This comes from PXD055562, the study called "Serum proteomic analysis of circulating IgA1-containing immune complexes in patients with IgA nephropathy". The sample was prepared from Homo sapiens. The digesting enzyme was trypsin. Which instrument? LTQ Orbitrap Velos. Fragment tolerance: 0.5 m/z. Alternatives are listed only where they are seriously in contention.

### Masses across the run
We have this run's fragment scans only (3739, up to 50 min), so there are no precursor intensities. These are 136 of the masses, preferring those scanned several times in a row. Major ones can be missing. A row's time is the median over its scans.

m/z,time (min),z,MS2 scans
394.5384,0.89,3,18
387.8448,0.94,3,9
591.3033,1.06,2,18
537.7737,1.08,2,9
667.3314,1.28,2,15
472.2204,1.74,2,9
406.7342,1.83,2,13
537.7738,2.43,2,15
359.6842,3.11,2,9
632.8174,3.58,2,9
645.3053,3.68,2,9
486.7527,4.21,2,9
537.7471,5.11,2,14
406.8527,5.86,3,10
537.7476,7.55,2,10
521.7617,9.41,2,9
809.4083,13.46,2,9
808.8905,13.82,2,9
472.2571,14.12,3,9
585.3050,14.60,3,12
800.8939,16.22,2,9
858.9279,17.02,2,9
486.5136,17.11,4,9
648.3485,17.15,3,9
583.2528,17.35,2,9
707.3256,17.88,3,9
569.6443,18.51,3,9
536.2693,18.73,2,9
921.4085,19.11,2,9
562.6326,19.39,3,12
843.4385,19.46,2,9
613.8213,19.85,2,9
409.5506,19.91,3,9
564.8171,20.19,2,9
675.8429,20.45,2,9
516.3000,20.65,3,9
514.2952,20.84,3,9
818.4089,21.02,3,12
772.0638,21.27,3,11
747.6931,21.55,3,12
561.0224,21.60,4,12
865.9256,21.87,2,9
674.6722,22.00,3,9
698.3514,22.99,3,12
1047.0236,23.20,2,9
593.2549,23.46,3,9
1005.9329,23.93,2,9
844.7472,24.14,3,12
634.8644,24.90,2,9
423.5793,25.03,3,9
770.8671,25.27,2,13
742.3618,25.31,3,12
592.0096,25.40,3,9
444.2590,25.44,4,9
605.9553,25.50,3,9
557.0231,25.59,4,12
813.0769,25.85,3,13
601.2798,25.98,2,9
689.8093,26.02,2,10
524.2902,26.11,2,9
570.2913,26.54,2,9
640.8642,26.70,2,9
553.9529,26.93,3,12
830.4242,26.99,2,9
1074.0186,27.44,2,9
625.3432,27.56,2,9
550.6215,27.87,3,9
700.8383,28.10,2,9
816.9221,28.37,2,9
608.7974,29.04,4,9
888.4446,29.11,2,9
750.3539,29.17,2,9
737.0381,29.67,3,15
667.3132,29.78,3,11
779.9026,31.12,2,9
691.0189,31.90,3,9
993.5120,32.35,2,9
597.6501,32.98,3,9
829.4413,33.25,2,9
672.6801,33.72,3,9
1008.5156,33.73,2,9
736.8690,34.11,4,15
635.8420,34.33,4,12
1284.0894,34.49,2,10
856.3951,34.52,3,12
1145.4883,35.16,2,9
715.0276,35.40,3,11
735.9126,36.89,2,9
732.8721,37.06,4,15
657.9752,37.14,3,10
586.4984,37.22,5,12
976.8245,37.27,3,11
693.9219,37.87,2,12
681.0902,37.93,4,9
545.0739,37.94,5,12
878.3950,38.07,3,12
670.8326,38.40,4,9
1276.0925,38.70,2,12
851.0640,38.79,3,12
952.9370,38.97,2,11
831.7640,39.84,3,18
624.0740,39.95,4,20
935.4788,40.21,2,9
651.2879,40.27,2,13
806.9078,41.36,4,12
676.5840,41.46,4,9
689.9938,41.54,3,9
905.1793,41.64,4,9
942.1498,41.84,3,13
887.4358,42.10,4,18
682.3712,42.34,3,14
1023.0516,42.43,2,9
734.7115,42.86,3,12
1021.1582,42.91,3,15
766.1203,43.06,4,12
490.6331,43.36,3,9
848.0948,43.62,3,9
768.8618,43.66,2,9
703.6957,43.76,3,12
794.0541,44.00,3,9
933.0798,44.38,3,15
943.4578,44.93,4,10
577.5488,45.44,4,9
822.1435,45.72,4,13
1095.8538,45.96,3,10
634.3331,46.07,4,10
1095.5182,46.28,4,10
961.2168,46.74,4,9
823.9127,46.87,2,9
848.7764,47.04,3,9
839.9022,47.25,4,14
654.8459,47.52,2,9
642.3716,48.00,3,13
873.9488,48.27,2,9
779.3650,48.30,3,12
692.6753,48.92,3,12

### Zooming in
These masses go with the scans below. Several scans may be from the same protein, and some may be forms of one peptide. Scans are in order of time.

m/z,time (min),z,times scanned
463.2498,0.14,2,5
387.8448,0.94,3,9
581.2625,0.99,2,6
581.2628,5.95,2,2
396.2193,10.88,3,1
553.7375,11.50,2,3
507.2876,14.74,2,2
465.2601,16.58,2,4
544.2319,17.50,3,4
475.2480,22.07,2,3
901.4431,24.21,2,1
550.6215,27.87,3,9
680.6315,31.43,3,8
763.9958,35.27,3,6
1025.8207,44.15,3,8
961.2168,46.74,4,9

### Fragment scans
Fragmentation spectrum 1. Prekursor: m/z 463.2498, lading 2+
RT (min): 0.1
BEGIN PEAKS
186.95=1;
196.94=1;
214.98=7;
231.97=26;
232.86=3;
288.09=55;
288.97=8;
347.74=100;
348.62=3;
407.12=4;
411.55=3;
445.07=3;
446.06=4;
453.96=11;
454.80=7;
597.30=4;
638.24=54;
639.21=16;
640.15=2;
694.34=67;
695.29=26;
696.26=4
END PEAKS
Best match: CKPPPDIR
ID confidence: 99%
From: C4b-binding protein alpha chain (C4BPA, P04003)
Annotation: 214.98: b2-17, 231.97: b2, 288.09: y2, 347.74: y6^2, 453.96: precursor-18^2, 597.30: y5, 638.24: b6, 639.21: b6 13C, 694.34: y6, 695.29: y6 13C

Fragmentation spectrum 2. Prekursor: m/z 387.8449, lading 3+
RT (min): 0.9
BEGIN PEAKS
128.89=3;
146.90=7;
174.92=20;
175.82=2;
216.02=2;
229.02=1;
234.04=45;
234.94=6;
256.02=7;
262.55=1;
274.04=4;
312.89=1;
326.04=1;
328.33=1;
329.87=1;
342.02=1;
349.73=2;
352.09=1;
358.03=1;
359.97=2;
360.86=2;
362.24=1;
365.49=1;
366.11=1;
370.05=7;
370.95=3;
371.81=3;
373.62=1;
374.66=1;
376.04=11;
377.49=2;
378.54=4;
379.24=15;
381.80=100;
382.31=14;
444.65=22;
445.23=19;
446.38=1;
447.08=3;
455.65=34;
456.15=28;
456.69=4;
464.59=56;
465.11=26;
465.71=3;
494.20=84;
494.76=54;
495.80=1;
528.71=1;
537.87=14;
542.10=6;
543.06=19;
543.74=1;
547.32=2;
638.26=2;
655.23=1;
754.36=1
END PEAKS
Best match: SSVIHCDADSK
ID confidence: 99%
From: C4b-binding protein alpha chain (C4BPA, P04003)
Annotation: 174.92: b2, 216.02: y2-18, 234.04: y2, 256.02: b3-18, 274.04: b3, 371.81: b7^2, 379.24: y7-18^2, 381.80: precursor-18^3, 444.65: y8^2, 455.65: b9-18^2, 464.59: b9^2, 494.20: y9^2, 537.87: y10^2

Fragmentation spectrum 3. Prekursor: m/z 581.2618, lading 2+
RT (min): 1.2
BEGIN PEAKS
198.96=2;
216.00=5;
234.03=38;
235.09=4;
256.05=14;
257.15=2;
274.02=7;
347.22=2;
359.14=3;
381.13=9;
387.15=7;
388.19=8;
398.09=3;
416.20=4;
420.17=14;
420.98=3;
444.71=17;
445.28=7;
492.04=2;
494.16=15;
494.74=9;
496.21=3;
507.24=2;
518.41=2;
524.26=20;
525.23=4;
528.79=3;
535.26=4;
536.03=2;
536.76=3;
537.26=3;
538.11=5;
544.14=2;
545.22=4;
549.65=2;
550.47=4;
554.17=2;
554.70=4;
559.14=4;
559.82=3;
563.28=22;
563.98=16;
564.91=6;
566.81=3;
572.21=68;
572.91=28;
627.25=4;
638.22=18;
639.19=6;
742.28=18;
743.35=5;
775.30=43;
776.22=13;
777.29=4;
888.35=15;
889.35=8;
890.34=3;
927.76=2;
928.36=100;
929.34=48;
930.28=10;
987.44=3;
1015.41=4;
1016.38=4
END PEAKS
Same neutral mass as scan 2, in a different charge state and at about the same time. Recurring here: scan 2's b3, y2, y8^2 and y9^2.
Best match: SSVIHCDADSK
ID confidence: 99%
From: C4b-binding protein alpha chain (C4BPA, P04003)
Annotation: 234.03: y2, 256.05: b3-18, 274.02: b3, 359.14: a4, 387.15: b4, 388.19: y7^2, 420.17: y4, 420.98: y4 13C, 444.71: y8^2, 494.16: y9^2, 496.21: a5, 507.24: b5-17, 524.26: b5, 525.23: b5 13C, 535.26: y5, 572.21: precursor-18^2, 627.25: b6, 638.22: y6, 639.19: y6 13C, 742.28: b7, 743.35: b7 13C, 775.30: y7, 776.22: y7 13C, 888.35: y8, 889.35: y8 13C, 928.36: b9, 929.34: b9 13C, 987.44: y9, 1015.41: b10

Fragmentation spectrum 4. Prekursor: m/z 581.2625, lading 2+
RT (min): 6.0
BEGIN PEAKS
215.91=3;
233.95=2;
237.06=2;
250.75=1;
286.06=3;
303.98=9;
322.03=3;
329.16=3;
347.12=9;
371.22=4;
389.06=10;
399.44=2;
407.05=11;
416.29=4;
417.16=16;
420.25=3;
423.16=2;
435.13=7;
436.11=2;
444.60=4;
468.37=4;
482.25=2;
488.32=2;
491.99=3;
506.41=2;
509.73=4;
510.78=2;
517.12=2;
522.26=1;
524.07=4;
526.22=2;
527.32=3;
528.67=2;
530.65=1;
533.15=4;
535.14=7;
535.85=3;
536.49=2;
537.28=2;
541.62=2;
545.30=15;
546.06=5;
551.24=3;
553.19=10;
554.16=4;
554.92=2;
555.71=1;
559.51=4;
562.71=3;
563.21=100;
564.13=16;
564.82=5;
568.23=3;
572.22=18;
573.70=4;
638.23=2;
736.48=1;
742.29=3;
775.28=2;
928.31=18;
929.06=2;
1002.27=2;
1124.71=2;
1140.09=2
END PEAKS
Same precursor as scan 3, but 5 min later. The peaks in common include scan 3's b5, b7, b9, y2, y4, y5, y6 and y8^2.
Best match: SSVIHCDADSK
ID confidence: 99%
From: C4b-binding protein alpha chain (C4BPA, P04003)
Annotation: 233.95: y2, 407.05: b8^2, 420.25: y4, 444.60: y8^2, 524.07: b5, 535.14: y5, 572.22: precursor-18^2, 638.23: y6, 742.29: b7, 928.31: b9

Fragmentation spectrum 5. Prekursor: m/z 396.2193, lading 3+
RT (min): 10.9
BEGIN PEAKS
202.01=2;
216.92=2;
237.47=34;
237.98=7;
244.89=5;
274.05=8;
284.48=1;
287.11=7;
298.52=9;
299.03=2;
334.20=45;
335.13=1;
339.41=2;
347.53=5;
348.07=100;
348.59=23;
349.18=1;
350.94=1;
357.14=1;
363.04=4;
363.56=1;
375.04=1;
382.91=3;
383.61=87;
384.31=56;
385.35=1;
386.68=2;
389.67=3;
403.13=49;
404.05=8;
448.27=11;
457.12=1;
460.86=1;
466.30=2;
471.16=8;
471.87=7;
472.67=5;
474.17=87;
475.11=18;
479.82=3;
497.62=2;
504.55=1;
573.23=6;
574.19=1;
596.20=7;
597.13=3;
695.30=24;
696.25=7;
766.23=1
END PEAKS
Best match: EVKEQVAEVR
ID confidence: 99%
From: Apolipoprotein E (APOE, P02649)
Annotation: 237.47: y4^2, 274.05: y2, 287.11: y5^2, 298.52: b5-18^2, 348.07: b6-18^2, 383.61: b7-18^2, 403.13: y3, 404.05: y3 13C, 448.27: b8-18^2, 471.16: y8-17^2 or y8-18^2, 474.17: y4, 475.11: y4 13C, 479.82: y8^2, 573.23: y5, 574.19: y5 13C, 596.20: b5-18, 597.13: b5-18 13C, 695.30: b6-18, 696.25: b6-18 13C

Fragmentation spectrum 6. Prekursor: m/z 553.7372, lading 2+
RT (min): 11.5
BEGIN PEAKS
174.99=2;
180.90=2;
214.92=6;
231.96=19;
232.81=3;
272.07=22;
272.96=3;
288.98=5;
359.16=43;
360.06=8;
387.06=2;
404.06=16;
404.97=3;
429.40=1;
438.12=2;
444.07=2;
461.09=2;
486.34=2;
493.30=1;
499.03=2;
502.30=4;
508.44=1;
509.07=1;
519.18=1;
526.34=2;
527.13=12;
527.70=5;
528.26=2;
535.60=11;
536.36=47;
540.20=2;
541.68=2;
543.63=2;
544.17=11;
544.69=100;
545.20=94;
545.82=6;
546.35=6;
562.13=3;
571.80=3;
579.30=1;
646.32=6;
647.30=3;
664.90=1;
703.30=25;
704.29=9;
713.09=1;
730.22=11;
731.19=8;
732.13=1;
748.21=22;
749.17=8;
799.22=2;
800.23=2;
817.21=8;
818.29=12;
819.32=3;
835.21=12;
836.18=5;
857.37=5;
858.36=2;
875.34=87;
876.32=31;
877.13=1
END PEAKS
Best match: CQGDGTWSPR
ID confidence: 99%
From: C4b-binding protein alpha chain (C4BPA, P04003)
Annotation: 214.92: b2-17, 231.96: b2, 272.07: y2, 288.98: b3, 359.16: y3, 360.06: y3 13C, 404.06: b4, 404.97: b4 13C, 444.07: b5-17, 461.09: b5, 502.30: y9^2, 527.13: y4-18, 544.17: b6-18, 544.69: precursor-18^2, 562.13: b6, 646.32: y5, 647.30: y5 13C, 703.30: y6, 704.29: y6 13C, 730.22: b7-18, 748.21: b7, 749.17: b7 13C, 800.23: y7-18, 817.21: b8-18, 818.29: y7, 819.32: y7 13C, 835.21: b8, 836.18: b8 13C, 857.37: y8-18, 875.34: y8, 876.32: y8 13C

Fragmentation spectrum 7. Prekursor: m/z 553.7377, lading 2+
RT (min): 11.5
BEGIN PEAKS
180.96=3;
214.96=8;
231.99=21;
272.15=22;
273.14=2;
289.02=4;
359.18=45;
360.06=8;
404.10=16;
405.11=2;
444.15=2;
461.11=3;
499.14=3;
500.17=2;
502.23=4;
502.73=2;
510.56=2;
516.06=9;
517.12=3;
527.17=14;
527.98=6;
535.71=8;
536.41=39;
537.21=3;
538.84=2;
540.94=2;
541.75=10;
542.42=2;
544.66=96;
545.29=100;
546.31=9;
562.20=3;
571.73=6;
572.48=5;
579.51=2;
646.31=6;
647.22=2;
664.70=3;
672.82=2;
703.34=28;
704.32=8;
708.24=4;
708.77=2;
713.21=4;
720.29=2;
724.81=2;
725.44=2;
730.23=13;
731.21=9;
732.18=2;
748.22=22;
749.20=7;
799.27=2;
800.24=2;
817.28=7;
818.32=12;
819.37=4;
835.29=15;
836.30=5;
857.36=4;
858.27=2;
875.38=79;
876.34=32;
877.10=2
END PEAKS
The same precursor as scan 6 and at about the same time. Shared peaks include that scan's b8, y2, y3, y5, y6, y7, y8 and y9^2.
Best match: CQGDGTWSPR
ID confidence: 99%
From: C4b-binding protein alpha chain (C4BPA, P04003)
Annotation: 214.96: b2-17, 231.99: b2, 272.15: y2, 289.02: b3, 359.18: y3, 360.06: y3 13C, 404.10: b4, 405.11: b4 13C, 444.15: b5-17, 461.11: b5, 502.23: y9^2, 527.17: y4-18, 527.98: y4-18 13C, 544.66: precursor-18^2, 545.29: y4, 546.31: y4 13C, 562.20: b6, 646.31: y5, 647.22: y5 13C, 703.34: y6, 704.32: y6 13C, 730.23: b7-18, 748.22: b7, 749.20: b7 13C, 817.28: b8-18, 818.32: y7, 819.37: y7 13C, 835.29: b8, 836.30: b8 13C, 857.36: y8-18, 875.38: y8, 876.34: y8 13C

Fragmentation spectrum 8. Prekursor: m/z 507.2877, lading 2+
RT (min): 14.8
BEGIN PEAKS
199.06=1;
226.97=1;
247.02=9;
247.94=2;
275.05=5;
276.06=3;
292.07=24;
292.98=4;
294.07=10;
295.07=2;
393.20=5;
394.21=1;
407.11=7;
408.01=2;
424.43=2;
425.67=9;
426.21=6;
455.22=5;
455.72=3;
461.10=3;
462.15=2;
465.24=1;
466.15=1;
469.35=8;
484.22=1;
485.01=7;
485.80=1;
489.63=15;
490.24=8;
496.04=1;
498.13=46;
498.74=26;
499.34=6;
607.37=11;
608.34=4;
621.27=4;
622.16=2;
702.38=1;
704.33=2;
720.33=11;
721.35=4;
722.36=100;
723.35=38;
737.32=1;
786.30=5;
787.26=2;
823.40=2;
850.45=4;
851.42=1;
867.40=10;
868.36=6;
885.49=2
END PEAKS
Best match: YKDTIVFK
ID confidence: 99%
From: C4b-binding protein alpha chain (C4BPA, P04003)
Annotation: 275.05: b2-17, 292.07: b2, 294.07: y2, 393.20: y3, 394.21: y3 13C, 407.11: b3, 408.01: b3 13C, 425.67: y7^2, 490.24: b4-18, 498.13: precursor-18^2, 607.37: y5, 608.34: y5 13C, 621.27: b5, 622.16: b5 13C, 702.38: b6-18, 704.33: y6-18, 720.33: b6, 721.35: b6 13C, 722.36: y6, 723.35: y6 13C, 867.40: b7, 868.36: b7 13C

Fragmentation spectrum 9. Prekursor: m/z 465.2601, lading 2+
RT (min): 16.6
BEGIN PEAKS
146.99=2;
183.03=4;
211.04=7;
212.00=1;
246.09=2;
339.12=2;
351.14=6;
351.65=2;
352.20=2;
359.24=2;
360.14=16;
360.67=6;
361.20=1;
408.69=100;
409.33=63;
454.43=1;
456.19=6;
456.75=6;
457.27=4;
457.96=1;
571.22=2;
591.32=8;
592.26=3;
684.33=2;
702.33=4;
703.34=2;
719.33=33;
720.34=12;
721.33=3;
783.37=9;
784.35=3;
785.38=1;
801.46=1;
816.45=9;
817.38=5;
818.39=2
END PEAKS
Best match: LPQCEIVK
ID confidence: 99%
From: C4b-binding protein alpha chain (C4BPA, P04003)
Annotation: 183.03: a2, 211.04: b2, 246.09: y2, 351.14: y6-18^2, 359.24: y3, 360.14: y6^2, 408.69: y7^2, 456.19: precursor-18^2, 571.22: b5, 591.32: y5, 592.26: y5 13C, 684.33: b6, 702.33: y6-17, 703.34: y6-17 13C, 719.33: y6, 720.34: y6 13C, 783.37: b7, 784.35: b7 13C, 816.45: y7, 817.38: y7 13C

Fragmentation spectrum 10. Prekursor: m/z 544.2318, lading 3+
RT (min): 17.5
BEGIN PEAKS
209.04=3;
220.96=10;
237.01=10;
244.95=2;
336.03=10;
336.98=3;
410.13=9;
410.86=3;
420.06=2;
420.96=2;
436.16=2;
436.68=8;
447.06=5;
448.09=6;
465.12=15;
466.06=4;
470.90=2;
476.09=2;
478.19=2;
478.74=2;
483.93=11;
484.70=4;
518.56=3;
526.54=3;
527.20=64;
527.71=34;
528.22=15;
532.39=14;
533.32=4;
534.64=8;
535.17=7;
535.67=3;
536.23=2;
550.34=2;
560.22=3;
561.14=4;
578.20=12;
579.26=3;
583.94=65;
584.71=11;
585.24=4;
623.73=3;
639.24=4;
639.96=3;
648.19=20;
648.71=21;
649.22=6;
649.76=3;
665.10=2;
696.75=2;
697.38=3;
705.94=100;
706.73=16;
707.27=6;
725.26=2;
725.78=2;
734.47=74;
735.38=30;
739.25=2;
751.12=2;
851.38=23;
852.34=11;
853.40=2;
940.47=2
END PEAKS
Best match: YGDEISFSCHETSR
ID confidence: 99%
From: C4b-binding protein alpha chain (C4BPA, P04003)
Annotation: 220.96: b2, 336.03: b3, 410.13: y7^2, 447.06: b4-18, 465.12: b4, 466.06: b4 13C, 483.93: y8^2, 527.20: y9^2, 560.22: b5-18, 578.20: b5, 579.26: b5 13C, 583.94: y10^2, 648.71: y11^2, 705.94: y12^2, 734.47: y13^2

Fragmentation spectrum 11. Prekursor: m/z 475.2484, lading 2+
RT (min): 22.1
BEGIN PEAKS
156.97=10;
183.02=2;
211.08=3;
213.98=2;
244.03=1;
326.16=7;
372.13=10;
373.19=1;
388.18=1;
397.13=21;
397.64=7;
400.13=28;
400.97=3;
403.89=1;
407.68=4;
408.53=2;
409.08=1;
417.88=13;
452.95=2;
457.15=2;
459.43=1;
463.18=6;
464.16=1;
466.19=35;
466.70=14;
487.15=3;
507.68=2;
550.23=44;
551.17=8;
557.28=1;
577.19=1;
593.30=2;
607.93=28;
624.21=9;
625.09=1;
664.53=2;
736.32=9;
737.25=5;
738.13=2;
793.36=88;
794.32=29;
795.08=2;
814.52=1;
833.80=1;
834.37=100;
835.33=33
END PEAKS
Best match: GVGWSHPLP
ID confidence: 99%
From: C4b-binding protein alpha chain (C4BPA, P04003)
Annotation: 156.97: b2, 211.08: y2-18, 213.98: b3, 326.16: y3, 372.13: a4, 397.13: y7^2, 400.13: b4, 400.97: b4 13C, 417.88: b8^2, 463.18: y4, 464.16: y4 13C, 466.19: precursor-18^2, 487.15: b5, 550.23: y5, 551.17: y5 13C, 624.21: b6, 625.09: b6 13C, 736.32: y6, 737.25: y6 13C, 793.36: y7, 794.32: y7 13C, 834.37: b8, 835.33: b8 13C

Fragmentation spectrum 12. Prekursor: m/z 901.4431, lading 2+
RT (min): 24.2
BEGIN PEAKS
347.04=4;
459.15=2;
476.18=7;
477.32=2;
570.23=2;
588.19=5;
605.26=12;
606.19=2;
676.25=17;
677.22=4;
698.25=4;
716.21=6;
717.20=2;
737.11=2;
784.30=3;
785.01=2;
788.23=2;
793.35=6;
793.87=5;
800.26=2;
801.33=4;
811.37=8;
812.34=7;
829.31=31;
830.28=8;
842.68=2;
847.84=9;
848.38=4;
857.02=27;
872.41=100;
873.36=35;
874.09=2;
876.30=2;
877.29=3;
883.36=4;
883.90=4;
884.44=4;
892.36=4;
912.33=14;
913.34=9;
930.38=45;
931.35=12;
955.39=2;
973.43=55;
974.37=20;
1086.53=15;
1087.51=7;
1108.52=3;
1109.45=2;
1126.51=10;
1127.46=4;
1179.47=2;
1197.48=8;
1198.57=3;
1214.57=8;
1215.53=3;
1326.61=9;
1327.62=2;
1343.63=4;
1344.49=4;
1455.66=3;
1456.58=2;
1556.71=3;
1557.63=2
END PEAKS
Best match: SELEEQLTPVAEETRA
ID confidence: 99%
From: Apolipoprotein E (APOE, P02649)
Annotation: 347.04: y3, 476.18: y4, 477.32: y4 13C, 570.23: b5-18, 605.26: y5, 606.19: y5 13C, 676.25: y6, 677.22: y6 13C, 698.25: b6-18, 716.21: b6, 717.20: b6 13C, 784.30: y14-18^2, 793.35: y14^2, 801.33: a7, 811.37: b7-18, 829.31: b7, 830.28: b7 13C, 847.84: b15-18^2, 857.02: b15^2, 872.41: y8, 873.36: y8 13C, 892.36: precursor-18^2, 912.33: b8-18, 930.38: b8, 931.35: b8 13C, 955.39: y9-18, 973.43: y9, 974.37: y9 13C, 1086.53: y10, 1087.51: y10 13C, 1108.52: b10-18, 1126.51: b10, 1127.46: b10 13C, 1179.47: b11-18, 1214.57: y11, 1215.53: y11 13C, 1326.61: b12, 1327.62: b12 13C, 1343.63: y12, 1344.49: y12 13C, 1556.71: b14, 1557.63: b14 13C

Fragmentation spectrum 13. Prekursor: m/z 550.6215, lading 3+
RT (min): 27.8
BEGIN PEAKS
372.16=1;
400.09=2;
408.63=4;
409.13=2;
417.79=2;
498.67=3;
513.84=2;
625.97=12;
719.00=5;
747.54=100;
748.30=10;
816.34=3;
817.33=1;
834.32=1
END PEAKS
Best match: GVGWSHPLPQCEIVK
ID confidence: 90%
From: C4b-binding protein alpha chain (C4BPA, P04003)
Annotation: 498.67: y13^3, 625.97: y11^2, 719.00: y12^2, 747.54: y13^2, 834.32: b8

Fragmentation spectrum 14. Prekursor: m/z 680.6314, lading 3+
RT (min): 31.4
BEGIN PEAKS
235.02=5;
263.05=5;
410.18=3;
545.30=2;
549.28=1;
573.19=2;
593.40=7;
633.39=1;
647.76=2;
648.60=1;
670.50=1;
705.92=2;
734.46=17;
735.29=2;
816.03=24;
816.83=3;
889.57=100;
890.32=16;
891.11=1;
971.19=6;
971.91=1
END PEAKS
Best match: VYFYGDEISFSCHETSR
ID confidence: 90%
From: C4b-binding protein alpha chain (C4BPA, P04003)
Annotation: 235.02: a2, 263.05: b2, 410.18: b3, 573.19: b4, 593.40: y15^3, 647.76: y16^3, 705.92: y12^2, 734.46: y13^2, 816.03: y14^2, 889.57: y15^2, 890.32: b15^2, 971.19: y16^2

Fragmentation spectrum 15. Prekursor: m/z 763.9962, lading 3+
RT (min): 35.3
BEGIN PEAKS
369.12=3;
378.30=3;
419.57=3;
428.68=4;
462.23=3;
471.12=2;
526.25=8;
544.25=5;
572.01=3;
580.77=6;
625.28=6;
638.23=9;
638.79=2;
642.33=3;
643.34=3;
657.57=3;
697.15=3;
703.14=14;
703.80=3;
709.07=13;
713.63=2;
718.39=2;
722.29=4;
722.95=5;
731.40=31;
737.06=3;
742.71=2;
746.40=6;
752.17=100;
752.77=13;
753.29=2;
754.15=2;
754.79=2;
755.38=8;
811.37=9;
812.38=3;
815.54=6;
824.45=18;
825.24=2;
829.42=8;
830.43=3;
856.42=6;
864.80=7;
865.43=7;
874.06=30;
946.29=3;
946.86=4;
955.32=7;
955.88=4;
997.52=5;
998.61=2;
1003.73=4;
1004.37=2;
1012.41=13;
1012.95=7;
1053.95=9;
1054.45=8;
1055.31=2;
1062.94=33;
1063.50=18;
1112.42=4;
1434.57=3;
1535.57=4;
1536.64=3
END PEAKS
Best match: SHSTQTLTCNSDGEWVYNTF
ID confidence: 99%
From: C4b-binding protein alpha chain (C4BPA, P04003)
Annotation: 378.30: b7^2, 428.68: b8^2, 526.25: y4-18, 544.25: y4, 580.77: b11^2, 638.23: b12^2, 642.33: b6, 731.40: b14^2, 755.38: b7, 811.37: y6-18, 824.45: b15^2, 829.42: y6, 830.43: y6 13C, 856.42: b8, 874.06: b16^2, 955.32: b17^2, 997.52: y8-18, 998.61: y8-18 13C, 1012.41: b18^2, 1053.95: b19-18^2, 1062.94: b19^2, 1112.42: y9-18, 1434.57: y12, 1535.57: y13, 1536.64: y13 13C

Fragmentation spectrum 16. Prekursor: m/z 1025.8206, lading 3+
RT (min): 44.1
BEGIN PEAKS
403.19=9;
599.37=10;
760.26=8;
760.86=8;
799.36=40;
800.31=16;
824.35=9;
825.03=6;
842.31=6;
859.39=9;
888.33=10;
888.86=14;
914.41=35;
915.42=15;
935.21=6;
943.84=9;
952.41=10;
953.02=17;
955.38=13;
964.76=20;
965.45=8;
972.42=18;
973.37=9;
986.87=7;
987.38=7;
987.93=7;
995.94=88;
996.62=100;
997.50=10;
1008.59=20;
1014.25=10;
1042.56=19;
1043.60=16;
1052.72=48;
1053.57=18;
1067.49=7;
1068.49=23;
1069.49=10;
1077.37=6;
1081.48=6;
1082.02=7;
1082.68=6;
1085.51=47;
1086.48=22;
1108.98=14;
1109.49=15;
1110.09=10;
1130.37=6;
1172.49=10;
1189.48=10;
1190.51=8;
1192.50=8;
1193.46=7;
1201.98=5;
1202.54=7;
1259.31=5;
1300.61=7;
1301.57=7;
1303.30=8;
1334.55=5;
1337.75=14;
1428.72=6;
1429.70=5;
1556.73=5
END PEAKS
Best match: LQETSNWLLSQQQADGSFQDPCPVLDR
ID confidence: 99%
From: Complement C4-A (C4A, P0C0L4)
Annotation: 403.19: y3, 599.37: y5, 760.26: y14^2, 799.36: y7, 800.31: y7 13C, 824.35: y15^2, 842.31: b7-17, 859.39: b7, 888.86: y16^2, 914.41: y8, 915.42: y8 13C, 952.41: y17^2, 955.38: b8-17, 972.42: b8, 973.37: b8 13C, 986.87: y18-18^2, 995.94: y18^2, 1008.59: b18-18^2, 1042.56: y9, 1052.72: y19^2, 1067.49: b9-18, 1068.49: b9-17, 1069.49: b9-17 13C, 1081.48: b19^2, 1085.51: b9, 1086.48: b9 13C, 1109.49: y20^2, 1172.49: b10 or y10-17, 1189.48: y10, 1190.51: y10 13C, 1202.54: y21^2, 1259.31: y22^2, 1300.61: b11, 1301.57: b11 13C, 1428.72: b12, 1429.70: b12 13C, 1556.73: b13

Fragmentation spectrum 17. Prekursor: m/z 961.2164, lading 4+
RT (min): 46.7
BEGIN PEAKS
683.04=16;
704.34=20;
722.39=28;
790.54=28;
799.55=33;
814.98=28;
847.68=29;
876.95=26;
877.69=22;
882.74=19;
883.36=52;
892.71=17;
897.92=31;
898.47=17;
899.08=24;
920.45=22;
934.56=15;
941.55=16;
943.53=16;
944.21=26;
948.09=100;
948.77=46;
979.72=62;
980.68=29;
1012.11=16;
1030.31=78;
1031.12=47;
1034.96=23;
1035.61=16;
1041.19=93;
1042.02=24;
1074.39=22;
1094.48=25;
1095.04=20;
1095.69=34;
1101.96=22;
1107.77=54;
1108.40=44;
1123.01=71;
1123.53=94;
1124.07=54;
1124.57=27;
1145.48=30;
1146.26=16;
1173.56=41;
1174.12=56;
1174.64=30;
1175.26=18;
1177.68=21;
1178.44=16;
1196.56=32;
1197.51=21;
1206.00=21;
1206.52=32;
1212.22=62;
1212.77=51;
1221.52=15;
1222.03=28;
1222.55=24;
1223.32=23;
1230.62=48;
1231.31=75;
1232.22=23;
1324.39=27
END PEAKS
Best match: AHSILTVSEEEWNTGETYTCVVAHEALPNRVTER
ID confidence: 90%
From: Immunoglobulin heavy constant mu (IGHM, P01871)
Annotation: 704.34: b7-18, 722.39: b7, 799.55: b14^2, 847.68: y15^2, 979.72: y17^2, 1030.31: y18^2, 1041.19: y27^3, 1094.48: y19^2, 1123.53: y20^2, 1145.48: y30^3, 1173.56: y21^2, 1196.56: b11, 1197.51: b11 13C, 1212.22: y32^3, 1230.62: y22^2

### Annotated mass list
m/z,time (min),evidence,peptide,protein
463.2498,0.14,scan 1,CKPPPDIR,C4BPA
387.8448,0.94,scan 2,SSVIHCDADSK,C4BPA
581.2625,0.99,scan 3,SSVIHCDADSK,C4BPA
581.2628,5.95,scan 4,SSVIHCDADSK,C4BPA
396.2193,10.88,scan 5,EVKEQVAEVR,APOE
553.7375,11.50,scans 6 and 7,CQGDGTWSPR,C4BPA
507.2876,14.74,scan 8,YKDTIVFK,C4BPA
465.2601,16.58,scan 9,LPQCEIVK,C4BPA
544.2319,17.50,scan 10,YGDEISFSCHETSR,C4BPA
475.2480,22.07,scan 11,GVGWSHPLP,C4BPA
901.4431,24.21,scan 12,SELEEQLTPVAEETRA,APOE
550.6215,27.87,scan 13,GVGWSHPLPQCEIVK,C4BPA
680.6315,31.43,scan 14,VYFYGDEISFSCHETSR,C4BPA
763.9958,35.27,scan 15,SHSTQTLTCNSDGEWVYNTF,C4BPA
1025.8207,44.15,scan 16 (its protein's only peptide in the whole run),LQETSNWLLSQQQADGSFQDPCPVLDR,C4A (rests on one peptide)
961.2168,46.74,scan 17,AHSILTVSEEEWNTGETYTCVVAHEALPNRVTER,IGHM

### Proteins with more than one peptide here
- Scans 1, 2, 3, 4, 6, 7, 8, 9, 10, 11, 13, 14 and 15: 10 peptides of C4b-binding protein alpha chain (C4BPA, P04003). These scans cover residues 88-107, 160-182, 259-266, 276-286, 388-404 and 409-418 of its 597 residues.
- Scans 5 and 12: 2 peptides of Apolipoprotein E (APOE, P02649). These scans cover residues 94-109 and 249-258 of its 317 residues.